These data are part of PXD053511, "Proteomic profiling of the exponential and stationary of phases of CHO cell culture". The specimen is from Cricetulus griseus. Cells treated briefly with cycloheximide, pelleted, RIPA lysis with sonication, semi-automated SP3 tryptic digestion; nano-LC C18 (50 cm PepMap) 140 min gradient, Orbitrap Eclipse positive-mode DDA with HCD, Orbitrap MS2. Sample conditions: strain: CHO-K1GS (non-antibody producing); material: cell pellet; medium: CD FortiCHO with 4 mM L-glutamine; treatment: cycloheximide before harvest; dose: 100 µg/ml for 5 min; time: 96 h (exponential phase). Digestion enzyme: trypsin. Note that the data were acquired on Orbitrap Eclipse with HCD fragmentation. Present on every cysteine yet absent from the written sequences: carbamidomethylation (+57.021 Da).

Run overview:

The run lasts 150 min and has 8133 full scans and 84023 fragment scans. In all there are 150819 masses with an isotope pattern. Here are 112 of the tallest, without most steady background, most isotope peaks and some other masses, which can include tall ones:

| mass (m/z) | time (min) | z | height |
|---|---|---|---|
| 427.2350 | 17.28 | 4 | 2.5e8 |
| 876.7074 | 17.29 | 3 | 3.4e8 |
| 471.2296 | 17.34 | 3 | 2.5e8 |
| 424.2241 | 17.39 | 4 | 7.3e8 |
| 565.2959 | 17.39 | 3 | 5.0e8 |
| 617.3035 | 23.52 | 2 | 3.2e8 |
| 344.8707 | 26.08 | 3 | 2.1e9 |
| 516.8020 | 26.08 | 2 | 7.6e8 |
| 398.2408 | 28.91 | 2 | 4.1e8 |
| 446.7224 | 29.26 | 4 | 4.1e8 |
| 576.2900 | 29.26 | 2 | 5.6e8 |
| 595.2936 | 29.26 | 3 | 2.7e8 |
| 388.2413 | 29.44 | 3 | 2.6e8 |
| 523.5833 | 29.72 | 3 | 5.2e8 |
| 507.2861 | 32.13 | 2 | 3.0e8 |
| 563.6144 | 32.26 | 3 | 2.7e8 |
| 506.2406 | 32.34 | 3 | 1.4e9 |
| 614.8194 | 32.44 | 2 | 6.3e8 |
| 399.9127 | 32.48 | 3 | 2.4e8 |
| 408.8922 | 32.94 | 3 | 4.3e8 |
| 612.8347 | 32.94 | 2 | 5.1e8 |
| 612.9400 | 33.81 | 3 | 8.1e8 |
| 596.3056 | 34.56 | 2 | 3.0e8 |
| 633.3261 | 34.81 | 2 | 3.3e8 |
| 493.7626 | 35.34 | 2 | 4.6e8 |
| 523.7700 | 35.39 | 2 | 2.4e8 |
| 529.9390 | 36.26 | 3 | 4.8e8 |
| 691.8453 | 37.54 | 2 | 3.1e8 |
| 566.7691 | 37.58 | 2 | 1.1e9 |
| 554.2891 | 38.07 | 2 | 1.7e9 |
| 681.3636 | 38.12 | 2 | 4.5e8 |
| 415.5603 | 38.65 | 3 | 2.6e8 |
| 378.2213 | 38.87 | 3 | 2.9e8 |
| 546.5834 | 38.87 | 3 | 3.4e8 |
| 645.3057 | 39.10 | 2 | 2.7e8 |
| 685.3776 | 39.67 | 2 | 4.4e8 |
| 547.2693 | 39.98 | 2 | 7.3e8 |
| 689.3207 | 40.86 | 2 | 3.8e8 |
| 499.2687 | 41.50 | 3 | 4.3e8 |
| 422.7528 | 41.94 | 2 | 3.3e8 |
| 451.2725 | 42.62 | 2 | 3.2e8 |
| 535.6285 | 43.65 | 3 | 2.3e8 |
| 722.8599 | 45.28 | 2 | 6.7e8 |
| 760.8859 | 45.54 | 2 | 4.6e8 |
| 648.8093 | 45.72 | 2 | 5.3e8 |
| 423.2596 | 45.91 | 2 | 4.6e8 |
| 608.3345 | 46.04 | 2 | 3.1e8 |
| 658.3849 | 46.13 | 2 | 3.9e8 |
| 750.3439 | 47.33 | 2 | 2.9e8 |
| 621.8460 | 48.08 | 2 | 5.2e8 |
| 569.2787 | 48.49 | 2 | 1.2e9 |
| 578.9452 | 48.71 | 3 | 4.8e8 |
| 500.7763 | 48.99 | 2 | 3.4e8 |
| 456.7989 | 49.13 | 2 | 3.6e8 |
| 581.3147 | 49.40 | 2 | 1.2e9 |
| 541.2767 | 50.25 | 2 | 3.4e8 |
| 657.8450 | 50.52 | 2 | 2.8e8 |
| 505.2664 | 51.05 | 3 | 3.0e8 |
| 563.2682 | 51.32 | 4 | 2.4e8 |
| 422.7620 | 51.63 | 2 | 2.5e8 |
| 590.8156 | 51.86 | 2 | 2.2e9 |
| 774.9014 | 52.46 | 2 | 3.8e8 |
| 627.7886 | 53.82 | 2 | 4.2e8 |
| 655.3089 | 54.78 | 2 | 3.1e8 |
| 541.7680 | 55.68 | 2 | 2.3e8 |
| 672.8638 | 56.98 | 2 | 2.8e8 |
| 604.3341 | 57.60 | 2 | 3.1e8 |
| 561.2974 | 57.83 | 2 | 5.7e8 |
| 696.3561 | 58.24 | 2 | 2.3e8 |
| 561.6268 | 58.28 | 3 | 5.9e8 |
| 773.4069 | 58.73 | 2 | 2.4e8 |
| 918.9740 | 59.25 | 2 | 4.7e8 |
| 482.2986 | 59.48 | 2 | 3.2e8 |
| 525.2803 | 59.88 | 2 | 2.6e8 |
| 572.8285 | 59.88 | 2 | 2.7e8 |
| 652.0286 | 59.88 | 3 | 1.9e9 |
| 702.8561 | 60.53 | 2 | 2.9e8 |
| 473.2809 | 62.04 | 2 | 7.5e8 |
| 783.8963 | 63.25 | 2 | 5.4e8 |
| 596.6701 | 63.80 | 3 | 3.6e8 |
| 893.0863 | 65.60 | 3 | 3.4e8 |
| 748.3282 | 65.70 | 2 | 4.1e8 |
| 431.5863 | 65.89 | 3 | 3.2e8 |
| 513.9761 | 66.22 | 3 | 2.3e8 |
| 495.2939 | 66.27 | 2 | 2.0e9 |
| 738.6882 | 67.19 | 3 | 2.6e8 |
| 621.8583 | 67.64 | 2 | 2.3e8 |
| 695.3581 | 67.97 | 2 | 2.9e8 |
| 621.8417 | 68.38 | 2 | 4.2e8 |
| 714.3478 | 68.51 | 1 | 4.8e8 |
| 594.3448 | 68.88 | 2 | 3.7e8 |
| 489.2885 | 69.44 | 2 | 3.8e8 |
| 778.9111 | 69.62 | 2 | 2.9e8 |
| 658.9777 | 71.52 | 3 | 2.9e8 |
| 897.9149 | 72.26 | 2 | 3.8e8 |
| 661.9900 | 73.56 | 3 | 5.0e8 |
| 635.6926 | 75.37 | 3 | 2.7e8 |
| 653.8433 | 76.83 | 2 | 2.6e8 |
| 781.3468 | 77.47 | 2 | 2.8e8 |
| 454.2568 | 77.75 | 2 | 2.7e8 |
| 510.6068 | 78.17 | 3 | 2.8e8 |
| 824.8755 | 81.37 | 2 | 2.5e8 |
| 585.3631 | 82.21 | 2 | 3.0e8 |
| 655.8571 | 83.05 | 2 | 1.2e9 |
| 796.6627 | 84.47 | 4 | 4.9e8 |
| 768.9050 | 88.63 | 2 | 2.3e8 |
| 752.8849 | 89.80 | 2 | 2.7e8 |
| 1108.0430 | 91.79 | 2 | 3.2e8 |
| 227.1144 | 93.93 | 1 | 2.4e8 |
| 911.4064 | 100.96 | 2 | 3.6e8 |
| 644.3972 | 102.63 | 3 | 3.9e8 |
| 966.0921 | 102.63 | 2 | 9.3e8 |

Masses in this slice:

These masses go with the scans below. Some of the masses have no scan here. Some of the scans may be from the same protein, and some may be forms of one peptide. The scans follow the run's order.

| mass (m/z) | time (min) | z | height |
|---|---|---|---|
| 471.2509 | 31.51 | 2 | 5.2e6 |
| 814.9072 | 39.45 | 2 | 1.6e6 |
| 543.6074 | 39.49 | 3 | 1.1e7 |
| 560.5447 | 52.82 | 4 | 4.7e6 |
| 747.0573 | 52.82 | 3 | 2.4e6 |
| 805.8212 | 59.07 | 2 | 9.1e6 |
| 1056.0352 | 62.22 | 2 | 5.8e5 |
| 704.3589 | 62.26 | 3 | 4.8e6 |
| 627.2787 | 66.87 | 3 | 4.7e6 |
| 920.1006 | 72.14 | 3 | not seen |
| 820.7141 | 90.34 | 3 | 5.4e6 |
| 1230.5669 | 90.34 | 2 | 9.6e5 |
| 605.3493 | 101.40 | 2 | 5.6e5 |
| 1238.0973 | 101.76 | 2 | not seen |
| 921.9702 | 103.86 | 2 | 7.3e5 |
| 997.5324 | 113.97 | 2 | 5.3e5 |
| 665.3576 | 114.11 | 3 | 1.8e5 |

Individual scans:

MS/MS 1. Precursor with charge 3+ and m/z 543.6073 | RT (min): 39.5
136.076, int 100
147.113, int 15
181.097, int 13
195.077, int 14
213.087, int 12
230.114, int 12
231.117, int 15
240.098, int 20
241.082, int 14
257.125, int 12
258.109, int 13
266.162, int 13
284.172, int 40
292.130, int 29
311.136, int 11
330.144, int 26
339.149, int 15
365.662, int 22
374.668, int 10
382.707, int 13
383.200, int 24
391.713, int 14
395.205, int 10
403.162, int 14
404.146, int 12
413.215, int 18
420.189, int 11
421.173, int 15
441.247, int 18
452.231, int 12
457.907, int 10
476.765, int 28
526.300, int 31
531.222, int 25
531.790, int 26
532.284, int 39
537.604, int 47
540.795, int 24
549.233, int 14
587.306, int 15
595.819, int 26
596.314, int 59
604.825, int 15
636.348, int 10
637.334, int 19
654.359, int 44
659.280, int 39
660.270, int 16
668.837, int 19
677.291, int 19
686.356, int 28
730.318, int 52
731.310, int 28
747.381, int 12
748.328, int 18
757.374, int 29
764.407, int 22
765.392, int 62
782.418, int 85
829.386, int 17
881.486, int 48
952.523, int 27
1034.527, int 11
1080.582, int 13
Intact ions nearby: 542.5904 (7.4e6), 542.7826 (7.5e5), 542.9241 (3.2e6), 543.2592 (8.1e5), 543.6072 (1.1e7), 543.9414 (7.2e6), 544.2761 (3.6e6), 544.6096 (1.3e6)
Fragment ions:
ion	m/z
imm. Y	136.076
y1	147.113
a2	230.114
b2-H2O	240.098
b2-NH3	241.082
int QQ	257.125
b2	258.109
y2-H2O	266.162
y2	284.172
int YQ	292.130
y6-H2O++	382.707
y6-NH3++	383.200
y6++	391.713
y3-H2O	395.205
b3-H2O	403.162
b3-NH3	404.146
y3	413.215
int YQQ	420.189
b3	421.173
y7++	441.247
y11+++	457.907
y8++	476.765
y4	526.300
b4-H2O	531.222
y9-H2O++	531.790
y9-NH3++	532.284
precursor-H2O+++	537.604
y9++	540.795
b4	549.233
y10-H2O++	595.819
y10-NH3++	596.314
y10++	604.825
y5-H2O	636.348
y5-NH3	637.334
y5	654.359
b5-H2O	659.280
b5-NH3	660.270
b5	677.291
y11++	686.356
b6-H2O	730.318
b6	748.328
y6-H2O	764.407
y6-NH3	765.392
y6	782.418
b7-H2O	829.386
y7	881.486
y8	952.523
y9	1080.582
Top hit: QEYQQAVQQLEHK, probability 99%
Source protein: Nucleobindin 2 (A0A8C2LRY5)

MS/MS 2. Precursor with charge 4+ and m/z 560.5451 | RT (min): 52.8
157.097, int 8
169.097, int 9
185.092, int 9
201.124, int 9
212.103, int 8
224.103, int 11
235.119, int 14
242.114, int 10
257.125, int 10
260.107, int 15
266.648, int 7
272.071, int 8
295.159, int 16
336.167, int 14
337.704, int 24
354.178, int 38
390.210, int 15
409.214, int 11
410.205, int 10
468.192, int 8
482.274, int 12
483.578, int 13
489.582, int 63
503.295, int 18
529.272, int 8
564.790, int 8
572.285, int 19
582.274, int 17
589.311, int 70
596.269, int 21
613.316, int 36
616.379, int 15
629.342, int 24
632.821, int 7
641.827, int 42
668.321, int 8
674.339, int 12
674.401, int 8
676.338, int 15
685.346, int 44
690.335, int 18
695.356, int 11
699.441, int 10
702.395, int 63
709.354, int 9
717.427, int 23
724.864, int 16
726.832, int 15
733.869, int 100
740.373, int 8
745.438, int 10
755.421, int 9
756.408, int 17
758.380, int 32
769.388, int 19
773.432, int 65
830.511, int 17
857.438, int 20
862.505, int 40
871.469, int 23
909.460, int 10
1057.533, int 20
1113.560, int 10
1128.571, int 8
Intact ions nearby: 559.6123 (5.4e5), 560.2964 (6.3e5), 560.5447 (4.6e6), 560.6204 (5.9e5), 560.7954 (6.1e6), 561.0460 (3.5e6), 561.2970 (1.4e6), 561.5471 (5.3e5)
Fragment ions:
ion	m/z
int PS-CO	157.097
int AP	169.097
int PS	185.092
int PSG-H2O	224.103
int PH	235.119
int PSG	242.114
y2	257.125
b4++	266.648
b5++	295.159
y3-H2O	336.167
y3	354.178
y11+++	409.214
int PSGPA	410.205
y4	482.274
y14+++	489.582
y9++	529.272
y10++	564.790
b5-NH3	572.285
b5	589.311
y11++	613.316
y5	629.342
y12-H2O++	632.821
y12++	641.827
a6	674.401
b14-NH3++	676.338
y13++	685.346
b6	702.395
y14-H2O++	724.864
y14++	733.869
y6-H2O	740.373
a7	745.438
b7-H2O	755.421
b7-NH3	756.408
y6	758.380
y15++	769.388
b7	773.432
y7	871.469
y18-H2O++	909.460
y9	1057.533
y10	1128.571
Top hit: KFQQGIAPSGPAGELEFKPHT, probability 99%
Source protein: Nucleobindin 2 (A0A8C2LRY5)

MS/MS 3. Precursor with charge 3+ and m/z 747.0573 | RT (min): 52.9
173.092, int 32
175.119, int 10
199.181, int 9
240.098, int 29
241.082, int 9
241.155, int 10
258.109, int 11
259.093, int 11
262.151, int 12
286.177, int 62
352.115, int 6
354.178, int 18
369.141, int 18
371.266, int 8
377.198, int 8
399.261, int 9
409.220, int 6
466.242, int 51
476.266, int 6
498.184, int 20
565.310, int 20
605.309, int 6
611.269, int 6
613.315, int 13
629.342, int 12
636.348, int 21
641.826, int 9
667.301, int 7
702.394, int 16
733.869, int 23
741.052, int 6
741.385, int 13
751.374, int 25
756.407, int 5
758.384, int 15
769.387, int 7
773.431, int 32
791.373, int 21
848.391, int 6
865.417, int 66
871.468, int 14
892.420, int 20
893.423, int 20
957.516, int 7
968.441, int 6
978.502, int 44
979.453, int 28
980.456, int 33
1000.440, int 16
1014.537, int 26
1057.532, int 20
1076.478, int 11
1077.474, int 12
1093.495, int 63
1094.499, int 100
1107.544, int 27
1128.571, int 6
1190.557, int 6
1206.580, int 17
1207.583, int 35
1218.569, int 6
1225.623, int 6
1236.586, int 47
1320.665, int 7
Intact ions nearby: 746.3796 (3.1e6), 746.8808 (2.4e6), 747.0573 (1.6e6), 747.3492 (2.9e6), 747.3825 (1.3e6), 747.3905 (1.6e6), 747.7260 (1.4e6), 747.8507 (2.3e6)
Same neutral mass as scan 2, in a different charge state and at about the same time. Recurring here: scan 2's y6, y7, y9, y10, y11++, y12++, y14++ and y15++.
Fragment ions:
ion	m/z
y3	354.178
y11++	613.315
y5	629.342
y12++	641.826
b6	702.394
y14++	733.869
precursor-H2O+++	741.052
b15++	741.385
b7-NH3	756.407
y6	758.384
y15++	769.387
b7	773.431
y7	871.468
b9	957.516
b10	1014.537
y9	1057.532
y10	1128.571
y11	1225.623
Top hit: KFQQGIAPSGPAGELEFKPHT, probability 99%
Source protein: Nucleobindin 2 (A0A8C2LRY5)
Another precursor seems to contribute: TALINSTGEEVAMR, charge 2, m/z 746.38; its peaks: b2 173.092, y1 175.119, b3 286.177, y3 377.198, b4 399.261, y4 476.266, y5 605.309, y7 791.373, y8 892.420, y9 979.453, y10 1093.495, y11 1206.580

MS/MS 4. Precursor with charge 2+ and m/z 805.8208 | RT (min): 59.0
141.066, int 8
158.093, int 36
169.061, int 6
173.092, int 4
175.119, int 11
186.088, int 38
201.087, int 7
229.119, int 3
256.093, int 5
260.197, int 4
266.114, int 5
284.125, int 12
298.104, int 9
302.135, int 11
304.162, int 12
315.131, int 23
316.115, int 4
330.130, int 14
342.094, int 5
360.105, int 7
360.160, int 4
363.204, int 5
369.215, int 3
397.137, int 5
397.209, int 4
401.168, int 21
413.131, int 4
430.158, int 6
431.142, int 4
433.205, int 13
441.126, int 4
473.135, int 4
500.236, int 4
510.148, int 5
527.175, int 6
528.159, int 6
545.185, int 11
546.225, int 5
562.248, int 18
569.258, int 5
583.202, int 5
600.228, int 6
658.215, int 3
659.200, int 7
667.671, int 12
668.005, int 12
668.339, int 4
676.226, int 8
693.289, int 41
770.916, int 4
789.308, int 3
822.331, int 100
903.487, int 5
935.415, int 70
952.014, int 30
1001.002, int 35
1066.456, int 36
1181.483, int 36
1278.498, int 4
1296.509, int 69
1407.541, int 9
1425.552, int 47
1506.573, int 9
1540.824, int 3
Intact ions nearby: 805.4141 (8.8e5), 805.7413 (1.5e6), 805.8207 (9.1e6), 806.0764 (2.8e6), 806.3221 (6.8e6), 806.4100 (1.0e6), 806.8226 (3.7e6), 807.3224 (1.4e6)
Fragment ions:
ion	m/z
a2	158.093
b2-NH3	169.061
int AE-CO	173.092
y1	175.119
b2	186.088
int AE	201.087
b3-NH3	298.104
y2	304.162
b3	315.131
int AED	316.115
int EDD-H2O	342.094
int EDD	360.105
int DMI	360.160
b4-NH3	413.131
b4	430.158
int AEDD	431.142
y3	433.205
b5-H2O	527.175
b5-NH3	528.159
b5	545.185
y4	562.248
b6-H2O	658.215
b6-NH3	659.200
b6	676.226
y5	693.289
b7	789.308
y6	822.331
y7	935.415
y8	1066.456
y9	1181.483
y10-H2O	1278.498
y10	1296.509
y11-H2O	1407.541
y11	1425.552
Top hit: NAEDDMIEMEEER, probability 99%
Source protein: Nucleobindin 2 (A0A8C2LRY5)

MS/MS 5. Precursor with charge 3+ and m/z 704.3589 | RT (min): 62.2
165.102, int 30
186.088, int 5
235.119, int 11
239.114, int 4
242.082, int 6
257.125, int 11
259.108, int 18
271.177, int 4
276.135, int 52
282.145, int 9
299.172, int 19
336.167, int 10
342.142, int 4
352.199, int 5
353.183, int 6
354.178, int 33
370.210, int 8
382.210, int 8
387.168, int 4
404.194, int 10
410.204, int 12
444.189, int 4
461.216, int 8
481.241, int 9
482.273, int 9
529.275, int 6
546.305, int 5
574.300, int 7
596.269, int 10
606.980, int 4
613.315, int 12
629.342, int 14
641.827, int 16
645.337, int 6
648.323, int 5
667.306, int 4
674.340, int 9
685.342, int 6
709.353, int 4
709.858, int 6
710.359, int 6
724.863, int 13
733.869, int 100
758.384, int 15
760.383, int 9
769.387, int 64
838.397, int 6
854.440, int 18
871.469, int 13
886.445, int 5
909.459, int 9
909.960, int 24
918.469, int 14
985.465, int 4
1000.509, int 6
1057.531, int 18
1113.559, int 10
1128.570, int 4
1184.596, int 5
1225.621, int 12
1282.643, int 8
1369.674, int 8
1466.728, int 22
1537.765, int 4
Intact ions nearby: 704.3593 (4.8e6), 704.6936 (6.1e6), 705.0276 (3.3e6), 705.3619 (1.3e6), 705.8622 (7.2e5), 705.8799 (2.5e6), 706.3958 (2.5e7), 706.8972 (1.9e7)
Against scan 3, the neutral mass is about 128.10 Da lighter. Shared peaks include scan 3's y7, y9, y10, y11, y11++, y12++, y14++ and y15++. Shifted by that mass: that scan's b6 to 574.300 (b5 here), b7 to 645.337 (b6 here), b10 to 886.445 (b9 here).
Fragment ions:
ion	m/z
int QG	186.088
int PH	235.119
y2-H2O	239.114
y2	257.125
b2-NH3	259.108
b2	276.135
int QGI	299.172
y3-H2O	336.167
y3	354.178
int QGIA	370.210
b3-NH3	387.168
b3	404.194
int PSGPA	410.204
b4-NH3	444.189
b4	461.216
y4	482.273
y9++	529.275
a5	546.305
b5	574.300
y11++	613.315
y5	629.342
y12++	641.827
b6	645.337
y13++	685.342
y14-H2O++	724.863
y14++	733.869
y6	758.384
y15-H2O++	760.383
y15++	769.387
y17++	854.440
y7	871.469
b9	886.445
y18-H2O++	909.459
y18-NH3++	909.960
y18++	918.469
y8	1000.509
y9	1057.531
y10	1128.570
y11	1225.621
y12	1282.643
y13	1369.674
y14	1466.728
y15	1537.765
Top hit: FQQGIAPSGPAGELEFKPHT, probability 99%
Source protein: Nucleobindin 2 (A0A8C2LRY5)

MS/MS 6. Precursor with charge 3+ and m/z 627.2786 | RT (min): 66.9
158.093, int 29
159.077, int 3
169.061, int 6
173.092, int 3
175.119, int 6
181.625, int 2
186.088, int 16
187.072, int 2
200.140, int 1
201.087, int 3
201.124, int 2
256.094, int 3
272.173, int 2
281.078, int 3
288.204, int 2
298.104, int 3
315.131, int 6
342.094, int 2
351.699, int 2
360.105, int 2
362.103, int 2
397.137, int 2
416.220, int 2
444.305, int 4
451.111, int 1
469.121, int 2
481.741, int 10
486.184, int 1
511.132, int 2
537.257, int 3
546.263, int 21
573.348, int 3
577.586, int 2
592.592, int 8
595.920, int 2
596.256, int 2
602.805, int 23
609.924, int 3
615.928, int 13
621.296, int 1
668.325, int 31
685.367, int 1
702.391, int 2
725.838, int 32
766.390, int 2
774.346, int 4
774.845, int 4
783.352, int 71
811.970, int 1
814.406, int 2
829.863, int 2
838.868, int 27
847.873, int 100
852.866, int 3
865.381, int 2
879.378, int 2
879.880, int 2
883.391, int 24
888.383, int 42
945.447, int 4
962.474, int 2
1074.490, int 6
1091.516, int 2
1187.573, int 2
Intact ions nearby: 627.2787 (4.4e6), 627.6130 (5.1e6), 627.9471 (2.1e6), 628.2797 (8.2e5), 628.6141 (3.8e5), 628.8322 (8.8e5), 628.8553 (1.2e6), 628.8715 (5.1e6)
Compared with scan 4, this peptide measures about 269.19 Da heavier. Recurring here: scan 4's b2, b3 and y1. Moved by the same mass: that scan's y2 to 573.348 (y4 here), y3 to 702.391 (y5 here), y5 to 962.474 (y7 here), y6 to 1091.516 (y8 here).
Fragment ions:
ion	m/z
a2	158.093
b2-NH3	169.061
int AE-CO	173.092
y1	175.119
b2	186.088
int AE	201.087
y2	288.204
b3-NH3	298.104
b3	315.131
int EDD-H2O	342.094
y5++	351.699
int EDD	360.105
int DDM	362.103
y6++	416.220
y3	444.305
y7++	481.741
y8-H2O++	537.257
y8++	546.263
y4	573.348
y9++	602.805
y10++	668.325
y5-NH3	685.367
y5	702.391
y11++	725.838
y12-H2O++	774.346
y12-NH3++	774.845
y12++	783.352
y6-NH3	814.406
y13-H2O++	838.868
y13++	847.873
y14++	883.391
y7-NH3	945.447
y7	962.474
y8-NH3	1074.490
y8	1091.516
y9-NH3	1187.573
Top hit: NAEDDMIEMEEERLR, probability 99%
Source protein: Nucleobindin 2 (A0A8C2LRY5)

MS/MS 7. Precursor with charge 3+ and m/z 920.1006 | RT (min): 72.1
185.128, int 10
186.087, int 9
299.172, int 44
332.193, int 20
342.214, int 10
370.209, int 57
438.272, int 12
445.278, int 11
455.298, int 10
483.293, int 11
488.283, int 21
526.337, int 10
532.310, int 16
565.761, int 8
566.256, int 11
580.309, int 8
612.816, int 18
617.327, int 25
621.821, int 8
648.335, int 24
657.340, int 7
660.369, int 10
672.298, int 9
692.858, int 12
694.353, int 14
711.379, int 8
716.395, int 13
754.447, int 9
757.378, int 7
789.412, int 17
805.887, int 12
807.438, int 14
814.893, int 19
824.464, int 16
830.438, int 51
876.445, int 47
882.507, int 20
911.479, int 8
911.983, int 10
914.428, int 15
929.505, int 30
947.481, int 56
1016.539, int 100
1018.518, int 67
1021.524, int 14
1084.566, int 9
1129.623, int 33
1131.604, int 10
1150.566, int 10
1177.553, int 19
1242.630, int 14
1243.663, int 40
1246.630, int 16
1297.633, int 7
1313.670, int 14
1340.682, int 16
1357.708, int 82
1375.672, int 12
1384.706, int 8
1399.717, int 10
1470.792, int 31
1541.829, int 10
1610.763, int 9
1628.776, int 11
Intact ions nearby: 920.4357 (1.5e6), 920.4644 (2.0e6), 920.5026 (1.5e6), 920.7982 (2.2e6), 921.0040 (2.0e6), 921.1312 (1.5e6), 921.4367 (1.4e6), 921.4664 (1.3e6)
Fragment ions:
ion	m/z
b9-H2O++	565.761
b9-NH3++	566.256
b11-NH3++	672.298
y14++	805.887
y7-NH3	830.438
precursor-NH3+++	914.428
y9	1021.524
y10	1150.566
y20++	1177.553
y11	1297.633
y14	1610.763
Top hit: QFEHLNHQNPDTFESSDLDMLIK, probability 60%
Source protein: Nucleobindin 2 (A0A8C2LRY5), if the peptide is right
Another precursor seems to contribute: KGLQVDLQSDGTAAEDIAASEQSLGQK, charge 3, m/z 920.46; its peaks: y3 332.193, y4 445.278, b5 526.337, y5 532.310, y6 660.369, b7 754.447, y7 789.412, y8 876.445, b8 882.507, y9 947.481, y10 1018.518, b10 1084.566, y11 1131.604, b12 1242.630, y12 1246.630, b13 1313.670, y13 1375.672, b14 1384.706, b16 1628.776

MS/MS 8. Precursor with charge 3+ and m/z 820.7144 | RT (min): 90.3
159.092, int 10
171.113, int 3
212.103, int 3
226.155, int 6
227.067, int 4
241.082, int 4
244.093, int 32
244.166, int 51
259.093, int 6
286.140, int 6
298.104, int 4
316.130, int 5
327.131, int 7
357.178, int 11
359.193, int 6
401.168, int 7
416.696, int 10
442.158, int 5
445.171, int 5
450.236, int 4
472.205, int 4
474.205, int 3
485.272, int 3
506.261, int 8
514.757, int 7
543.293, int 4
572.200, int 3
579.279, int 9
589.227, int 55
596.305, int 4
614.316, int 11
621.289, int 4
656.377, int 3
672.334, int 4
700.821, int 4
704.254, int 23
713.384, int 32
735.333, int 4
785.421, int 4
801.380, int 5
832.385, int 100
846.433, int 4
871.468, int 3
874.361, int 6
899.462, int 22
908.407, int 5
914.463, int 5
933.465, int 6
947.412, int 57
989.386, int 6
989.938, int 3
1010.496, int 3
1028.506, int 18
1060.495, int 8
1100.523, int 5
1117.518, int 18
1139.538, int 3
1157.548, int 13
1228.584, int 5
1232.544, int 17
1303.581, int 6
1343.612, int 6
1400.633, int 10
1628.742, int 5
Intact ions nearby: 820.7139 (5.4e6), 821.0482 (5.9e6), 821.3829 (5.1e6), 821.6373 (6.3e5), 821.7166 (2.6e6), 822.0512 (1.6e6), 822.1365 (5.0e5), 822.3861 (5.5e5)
Fragment ions:
ion	m/z
imm. W	159.092
int GL	171.113
int PN	212.103
y2-H2O	226.155
b2-NH3	227.067
int EE-H2O	241.082
b2	244.093
y2	244.166
int EE	259.093
int DGL	286.140
int WE	316.130
int DPN	327.131
b3	357.178
y3	359.193
int DGLD	401.168
y7++	416.696
int DPND	442.158
int WEE	445.171
b7++	450.236
y8++	474.205
b4	485.272
y4	506.261
b8++	514.757
int KEVW	543.293
b9++	579.279
int PNDFD	589.227
b5-H2O	596.305
b5	614.316
y5	621.289
b12++	700.821
b6	713.384
y6	735.333
y7	832.385
a7	871.468
b7	899.462
y8	947.412
b8-H2O	1010.496
b8	1028.506
y9	1060.495
y10	1117.518
b9-H2O	1139.538
b9	1157.548
b10	1228.584
y11	1232.544
y12	1303.581
b11	1343.612
b12	1400.633
b14	1628.742
Top hit: DQLKEVWEEADGLDPNDFDPK, probability 99%
Source protein: Nucleobindin 2 (A0A8C2LRY5)

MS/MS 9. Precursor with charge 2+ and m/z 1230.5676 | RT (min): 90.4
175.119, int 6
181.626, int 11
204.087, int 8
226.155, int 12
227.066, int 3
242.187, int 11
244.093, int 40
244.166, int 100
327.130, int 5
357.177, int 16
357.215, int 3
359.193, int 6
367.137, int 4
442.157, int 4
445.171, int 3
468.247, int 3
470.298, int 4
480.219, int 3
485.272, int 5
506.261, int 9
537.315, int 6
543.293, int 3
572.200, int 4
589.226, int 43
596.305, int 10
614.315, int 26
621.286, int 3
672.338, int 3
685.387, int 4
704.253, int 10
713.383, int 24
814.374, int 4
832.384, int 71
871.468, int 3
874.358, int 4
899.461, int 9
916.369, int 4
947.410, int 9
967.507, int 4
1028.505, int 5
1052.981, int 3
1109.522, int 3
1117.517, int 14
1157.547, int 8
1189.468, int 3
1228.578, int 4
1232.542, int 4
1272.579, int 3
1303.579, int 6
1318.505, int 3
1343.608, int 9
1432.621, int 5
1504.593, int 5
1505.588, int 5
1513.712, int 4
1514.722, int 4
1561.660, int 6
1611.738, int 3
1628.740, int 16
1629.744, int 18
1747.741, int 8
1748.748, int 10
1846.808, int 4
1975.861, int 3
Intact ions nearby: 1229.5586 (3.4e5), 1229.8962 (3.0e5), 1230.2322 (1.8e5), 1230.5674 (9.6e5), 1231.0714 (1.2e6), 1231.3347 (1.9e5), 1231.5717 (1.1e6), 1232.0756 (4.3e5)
Same neutral mass as scan 8, at another charge and at about the same time. Recurring here: that scan's y3, y4, y5, y7, y8, y10, y11 and y12.
Fragment ions:
ion	m/z
y2-H2O	226.155
b2-NH3	227.066
int LK	242.187
b2	244.093
y2	244.166
int DPN	327.130
b3	357.177
int KEV	357.215
y3	359.193
int DPND	442.157
int WEE	445.171
b4-NH3	468.247
int LKEV	470.298
b4	485.272
y4	506.261
int KEVW	543.293
int PNDFD	589.226
b5-H2O	596.305
b5	614.315
y5	621.286
a6	685.387
b6	713.383
y7-H2O	814.374
y7	832.384
a7	871.468
b7	899.461
y8	947.410
b8	1028.505
y10	1117.517
b9	1157.547
b10	1228.578
y11	1232.542
y12	1303.579
b11	1343.608
y13	1432.621
b13	1513.712
b13 M+1	1514.722
y14	1561.660
b14	1628.740
b14 M+1	1629.744
y15	1747.741
y15 M+1	1748.748
y16	1846.808
y17	1975.861
Top hit: DQLKEVWEEADGLDPNDFDPK, probability 99%
Source protein: Nucleobindin 2 (A0A8C2LRY5)

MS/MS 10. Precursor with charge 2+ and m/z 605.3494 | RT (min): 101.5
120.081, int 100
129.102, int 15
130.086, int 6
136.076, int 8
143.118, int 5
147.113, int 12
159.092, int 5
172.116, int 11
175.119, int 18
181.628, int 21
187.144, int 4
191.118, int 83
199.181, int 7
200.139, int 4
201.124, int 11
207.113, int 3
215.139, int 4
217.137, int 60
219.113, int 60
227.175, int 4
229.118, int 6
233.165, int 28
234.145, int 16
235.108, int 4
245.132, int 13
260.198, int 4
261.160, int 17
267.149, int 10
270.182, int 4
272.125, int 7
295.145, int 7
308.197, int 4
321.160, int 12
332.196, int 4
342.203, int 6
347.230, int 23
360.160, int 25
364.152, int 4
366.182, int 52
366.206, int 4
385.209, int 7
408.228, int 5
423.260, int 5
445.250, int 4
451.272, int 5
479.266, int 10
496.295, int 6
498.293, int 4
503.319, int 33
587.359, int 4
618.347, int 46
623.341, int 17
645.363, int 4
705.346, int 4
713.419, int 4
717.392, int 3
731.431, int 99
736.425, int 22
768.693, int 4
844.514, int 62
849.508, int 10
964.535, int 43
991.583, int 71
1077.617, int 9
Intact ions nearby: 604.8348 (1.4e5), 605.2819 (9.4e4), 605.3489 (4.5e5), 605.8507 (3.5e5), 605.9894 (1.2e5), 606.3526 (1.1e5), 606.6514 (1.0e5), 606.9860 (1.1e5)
Fragment ions:
ion	m/z
imm. F	120.081
y1-H2O	129.102
y1-NH3	130.086
y1	147.113
a2	191.118
int LL-CO	199.181
int LS	201.124
b2	219.113
int LL	227.175
int LD	229.118
int FL-CO	233.165
y2	234.145
int FL	261.160
int FF-CO	267.149
int GVL	270.182
int DGV	272.125
int FF	295.145
int LLD	342.203
y3	347.230
b3	366.182
int LDGV	385.209
int FFL	408.228
a4	451.272
b4	479.266
y9++	496.295
y5	503.319
y6	618.347
y7-H2O	713.419
y7	731.431
y8	844.514
y9	991.583
Top hit: AFFLLDGVLSK, probability 99%
Source protein: Hepatocyte growth factor receptor (Met, A0A9J7F1W8)

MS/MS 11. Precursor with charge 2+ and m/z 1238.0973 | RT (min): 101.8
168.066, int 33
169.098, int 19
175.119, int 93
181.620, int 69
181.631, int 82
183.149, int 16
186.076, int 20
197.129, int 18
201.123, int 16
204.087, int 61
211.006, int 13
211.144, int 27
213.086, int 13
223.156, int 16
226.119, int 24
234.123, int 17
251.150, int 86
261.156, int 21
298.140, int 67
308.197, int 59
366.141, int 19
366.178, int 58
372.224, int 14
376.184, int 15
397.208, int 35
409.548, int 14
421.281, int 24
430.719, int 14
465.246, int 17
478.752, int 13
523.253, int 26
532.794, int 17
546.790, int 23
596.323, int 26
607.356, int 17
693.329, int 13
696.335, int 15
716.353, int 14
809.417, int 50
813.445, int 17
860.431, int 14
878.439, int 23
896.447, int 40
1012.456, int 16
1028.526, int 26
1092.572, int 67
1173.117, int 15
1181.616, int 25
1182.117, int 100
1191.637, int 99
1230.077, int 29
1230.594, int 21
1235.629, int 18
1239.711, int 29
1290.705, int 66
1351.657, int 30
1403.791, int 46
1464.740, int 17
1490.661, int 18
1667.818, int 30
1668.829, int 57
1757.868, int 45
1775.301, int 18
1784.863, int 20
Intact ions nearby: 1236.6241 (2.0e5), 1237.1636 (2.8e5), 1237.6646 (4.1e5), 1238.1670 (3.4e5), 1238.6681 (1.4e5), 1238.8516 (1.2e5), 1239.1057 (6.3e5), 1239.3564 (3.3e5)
Fragment ions:
ion	m/z
y1	175.119
a2	223.156
b2	251.150
b3	366.178
b4	465.246
y5	607.356
b6	693.329
b9	1012.456
y10	1235.629
y14	1667.818
y14 M+1	1668.829
Top hit: LHDVNNDGFLDEQELEALFTR, probability 90%
Source protein: Nucleobindin 2 (A0A8C2LRY5)

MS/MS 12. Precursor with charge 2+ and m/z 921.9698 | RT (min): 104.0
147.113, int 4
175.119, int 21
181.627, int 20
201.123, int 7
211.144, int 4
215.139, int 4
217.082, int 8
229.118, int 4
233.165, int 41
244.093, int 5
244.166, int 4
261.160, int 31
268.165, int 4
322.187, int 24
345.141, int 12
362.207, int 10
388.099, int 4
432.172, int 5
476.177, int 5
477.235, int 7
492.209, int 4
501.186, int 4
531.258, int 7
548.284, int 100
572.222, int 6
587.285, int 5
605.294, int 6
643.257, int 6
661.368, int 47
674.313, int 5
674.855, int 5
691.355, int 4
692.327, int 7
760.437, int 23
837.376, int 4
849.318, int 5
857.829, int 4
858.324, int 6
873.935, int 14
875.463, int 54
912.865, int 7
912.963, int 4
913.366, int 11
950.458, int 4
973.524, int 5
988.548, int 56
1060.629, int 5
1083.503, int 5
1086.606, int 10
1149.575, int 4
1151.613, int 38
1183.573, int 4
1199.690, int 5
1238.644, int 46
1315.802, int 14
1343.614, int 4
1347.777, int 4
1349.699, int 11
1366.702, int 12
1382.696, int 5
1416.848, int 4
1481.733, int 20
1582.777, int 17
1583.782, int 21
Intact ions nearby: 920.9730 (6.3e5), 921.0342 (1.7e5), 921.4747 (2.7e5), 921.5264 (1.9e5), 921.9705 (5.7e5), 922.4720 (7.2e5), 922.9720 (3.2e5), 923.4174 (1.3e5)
Fragment ions:
ion	m/z
y1	175.119
int ID-CO	201.123
int LP	211.144
int LT	215.139
int TD	217.082
int ID	229.118
a2	233.165
int DQ	244.093
b2	261.160
y2	322.187
int TDQ	345.141
b3	362.207
int TDQS	432.172
b4	477.235
y4-NH3	531.258
y4	548.284
b5-H2O	587.285
b5	605.294
y5	661.368
b6-H2O	674.313
y11-H2O++	674.855
b6	692.327
y6	760.437
b7-H2O	837.376
y7	875.463
precursor-H2O++	912.963
b8-H2O	950.458
y8	988.548
b9	1083.503
y9	1151.613
y10	1238.644
y11	1366.702
y12	1481.733
y13	1582.777
y13 M+1	1583.782
Top hit: FLTDQSYIDVLPEFR, probability 99%
Source protein: Hepatocyte growth factor receptor (Met, A0A9J7F1W8)

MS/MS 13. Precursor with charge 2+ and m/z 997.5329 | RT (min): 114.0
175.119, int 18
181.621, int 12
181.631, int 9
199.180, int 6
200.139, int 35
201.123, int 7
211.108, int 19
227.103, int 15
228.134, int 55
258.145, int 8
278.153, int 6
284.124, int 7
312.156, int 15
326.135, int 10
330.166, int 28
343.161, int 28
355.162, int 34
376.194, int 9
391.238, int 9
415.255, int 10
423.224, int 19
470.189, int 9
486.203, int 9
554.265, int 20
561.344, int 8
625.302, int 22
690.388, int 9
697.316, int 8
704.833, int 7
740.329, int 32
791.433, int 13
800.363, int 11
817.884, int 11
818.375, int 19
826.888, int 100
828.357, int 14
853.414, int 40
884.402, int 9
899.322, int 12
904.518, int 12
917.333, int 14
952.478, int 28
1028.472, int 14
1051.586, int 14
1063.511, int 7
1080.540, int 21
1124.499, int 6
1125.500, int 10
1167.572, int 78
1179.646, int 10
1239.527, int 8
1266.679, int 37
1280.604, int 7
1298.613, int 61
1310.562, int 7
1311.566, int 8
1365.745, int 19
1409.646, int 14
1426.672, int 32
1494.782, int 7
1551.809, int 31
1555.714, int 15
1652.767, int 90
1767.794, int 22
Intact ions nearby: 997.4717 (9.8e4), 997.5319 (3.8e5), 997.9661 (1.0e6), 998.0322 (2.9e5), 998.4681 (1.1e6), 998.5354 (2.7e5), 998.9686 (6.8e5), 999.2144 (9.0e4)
Fragment ions:
ion	m/z
y2	278.153
b3-H2O	312.156
b3	330.166
y3	391.238
y5	561.344
y6	690.388
y7	791.433
y8	904.518
y9	1051.586
y10	1179.646
y11	1266.679
y12	1365.745
y13	1494.782
y14	1551.809
Top hit: ITDIGEVSQFLTEGIIMK, probability 99%
Source protein: Hepatocyte growth factor receptor (Met, A0A9J7F1W8)
Another precursor seems to contribute: NLDPEQMSQVLDAMFEK, charge 2, m/z 997.97; its peaks: b2 228.134, b3 343.161, y3 423.224, y4 554.265, y5 625.302, b6 697.316, y6 740.329, b7 828.357, y7 853.414, y8 952.478, y9 1080.540, y10 1167.572, y11 1298.613, y12 1426.672, y13 1555.714, y14 1652.767, y15 1767.794

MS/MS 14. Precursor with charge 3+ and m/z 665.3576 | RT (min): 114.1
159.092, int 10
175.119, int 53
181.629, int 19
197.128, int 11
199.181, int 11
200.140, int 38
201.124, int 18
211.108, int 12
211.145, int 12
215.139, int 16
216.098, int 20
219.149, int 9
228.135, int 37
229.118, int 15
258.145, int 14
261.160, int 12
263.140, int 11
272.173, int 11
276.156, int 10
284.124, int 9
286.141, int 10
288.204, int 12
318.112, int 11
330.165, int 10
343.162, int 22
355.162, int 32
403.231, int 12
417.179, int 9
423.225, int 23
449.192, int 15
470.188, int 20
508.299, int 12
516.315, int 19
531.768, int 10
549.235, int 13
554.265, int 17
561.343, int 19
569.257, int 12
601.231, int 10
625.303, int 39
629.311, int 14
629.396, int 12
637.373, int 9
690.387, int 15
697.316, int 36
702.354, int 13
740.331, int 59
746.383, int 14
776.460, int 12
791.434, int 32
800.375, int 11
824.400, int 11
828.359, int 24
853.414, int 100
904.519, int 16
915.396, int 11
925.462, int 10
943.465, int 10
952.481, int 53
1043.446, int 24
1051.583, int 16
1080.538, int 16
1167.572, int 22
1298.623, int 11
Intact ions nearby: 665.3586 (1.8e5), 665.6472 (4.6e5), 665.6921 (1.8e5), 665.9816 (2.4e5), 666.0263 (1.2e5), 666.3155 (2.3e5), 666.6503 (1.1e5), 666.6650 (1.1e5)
Same neutral mass as scan 13, at another charge and at about the same time. Shared peaks include that scan's b3, y5, y6, y7, y8 and y9.
Fragment ions:
ion	m/z
b2-H2O	197.128
b2	215.139
b3	330.165
y5	561.343
b6	629.311
y6	690.387
y7	791.434
y8	904.519
b9-H2O	925.462
b9	943.465
y9	1051.583
Top hit: ITDIGEVSQFLTEGIIMK, probability 90%
Source protein: Hepatocyte growth factor receptor (Met, A0A9J7F1W8)
Another precursor seems to contribute: NLDPEQMSQVLDAMFEK, charge 3, m/z 665.65; its peaks: b2 228.135, y2 276.156, b3 343.162, y3 423.225, y4 554.265, b5 569.257, y5 625.303, b6 697.316, y6 740.331, b7 828.359, y7 853.414, y8 952.481, b9 1043.446, y9 1080.538, y10 1167.572

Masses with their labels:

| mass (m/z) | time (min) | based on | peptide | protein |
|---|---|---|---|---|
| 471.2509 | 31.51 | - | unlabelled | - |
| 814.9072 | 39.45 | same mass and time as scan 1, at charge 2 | QEYQQAVQQLEHK | Nucleobindin 2 (A0A8C2LRY5) |
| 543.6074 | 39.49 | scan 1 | QEYQQAVQQLEHK | Nucleobindin 2 (A0A8C2LRY5) |
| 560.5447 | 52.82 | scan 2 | KFQQGIAPSGPAGELEFKPHT | Nucleobindin 2 (A0A8C2LRY5) |
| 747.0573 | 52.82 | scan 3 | KFQQGIAPSGPAGELEFKPHT | Nucleobindin 2 (A0A8C2LRY5) |
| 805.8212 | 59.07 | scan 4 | NAEDDMIEMEEER | Nucleobindin 2 (A0A8C2LRY5) |
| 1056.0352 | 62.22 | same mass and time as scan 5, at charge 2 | FQQGIAPSGPAGELEFKPHT | Nucleobindin 2 (A0A8C2LRY5) |
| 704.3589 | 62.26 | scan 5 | FQQGIAPSGPAGELEFKPHT | Nucleobindin 2 (A0A8C2LRY5) |
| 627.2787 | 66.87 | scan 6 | NAEDDMIEMEEERLR | Nucleobindin 2 (A0A8C2LRY5) |
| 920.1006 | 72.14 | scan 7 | QFEHLNHQNPDTFESSDLDMLIK (uncertain) | Nucleobindin 2 (A0A8C2LRY5), if the peptide is right |
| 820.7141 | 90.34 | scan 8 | DQLKEVWEEADGLDPNDFDPK | Nucleobindin 2 (A0A8C2LRY5) |
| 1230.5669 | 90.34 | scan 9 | DQLKEVWEEADGLDPNDFDPK | Nucleobindin 2 (A0A8C2LRY5) |
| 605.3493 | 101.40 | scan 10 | AFFLLDGVLSK | Met |
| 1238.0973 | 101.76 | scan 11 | LHDVNNDGFLDEQELEALFTR | Nucleobindin 2 (A0A8C2LRY5) |
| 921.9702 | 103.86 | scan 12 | FLTDQSYIDVLPEFR | Met |
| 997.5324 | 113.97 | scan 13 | ITDIGEVSQFLTEGIIMK | Met |
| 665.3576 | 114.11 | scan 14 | ITDIGEVSQFLTEGIIMK | Met |

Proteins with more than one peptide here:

- Scans 1, 2, 3, 4, 5, 6, 8, 9 and 11: 7 peptides of Nucleobindin 2 (A0A8C2LRY5). These scans cover residues 227-247, 252-272, 282-296 and 387-420 of its 420 residues. Scan 7 may belong here too.
- Scans 10, 12, 13 and 14: 3 peptides of Hepatocyte growth factor receptor (Met, A0A9J7F1W8). These scans cover residues 229-243, 820-830 and 1123-1140 of its 1389 residues.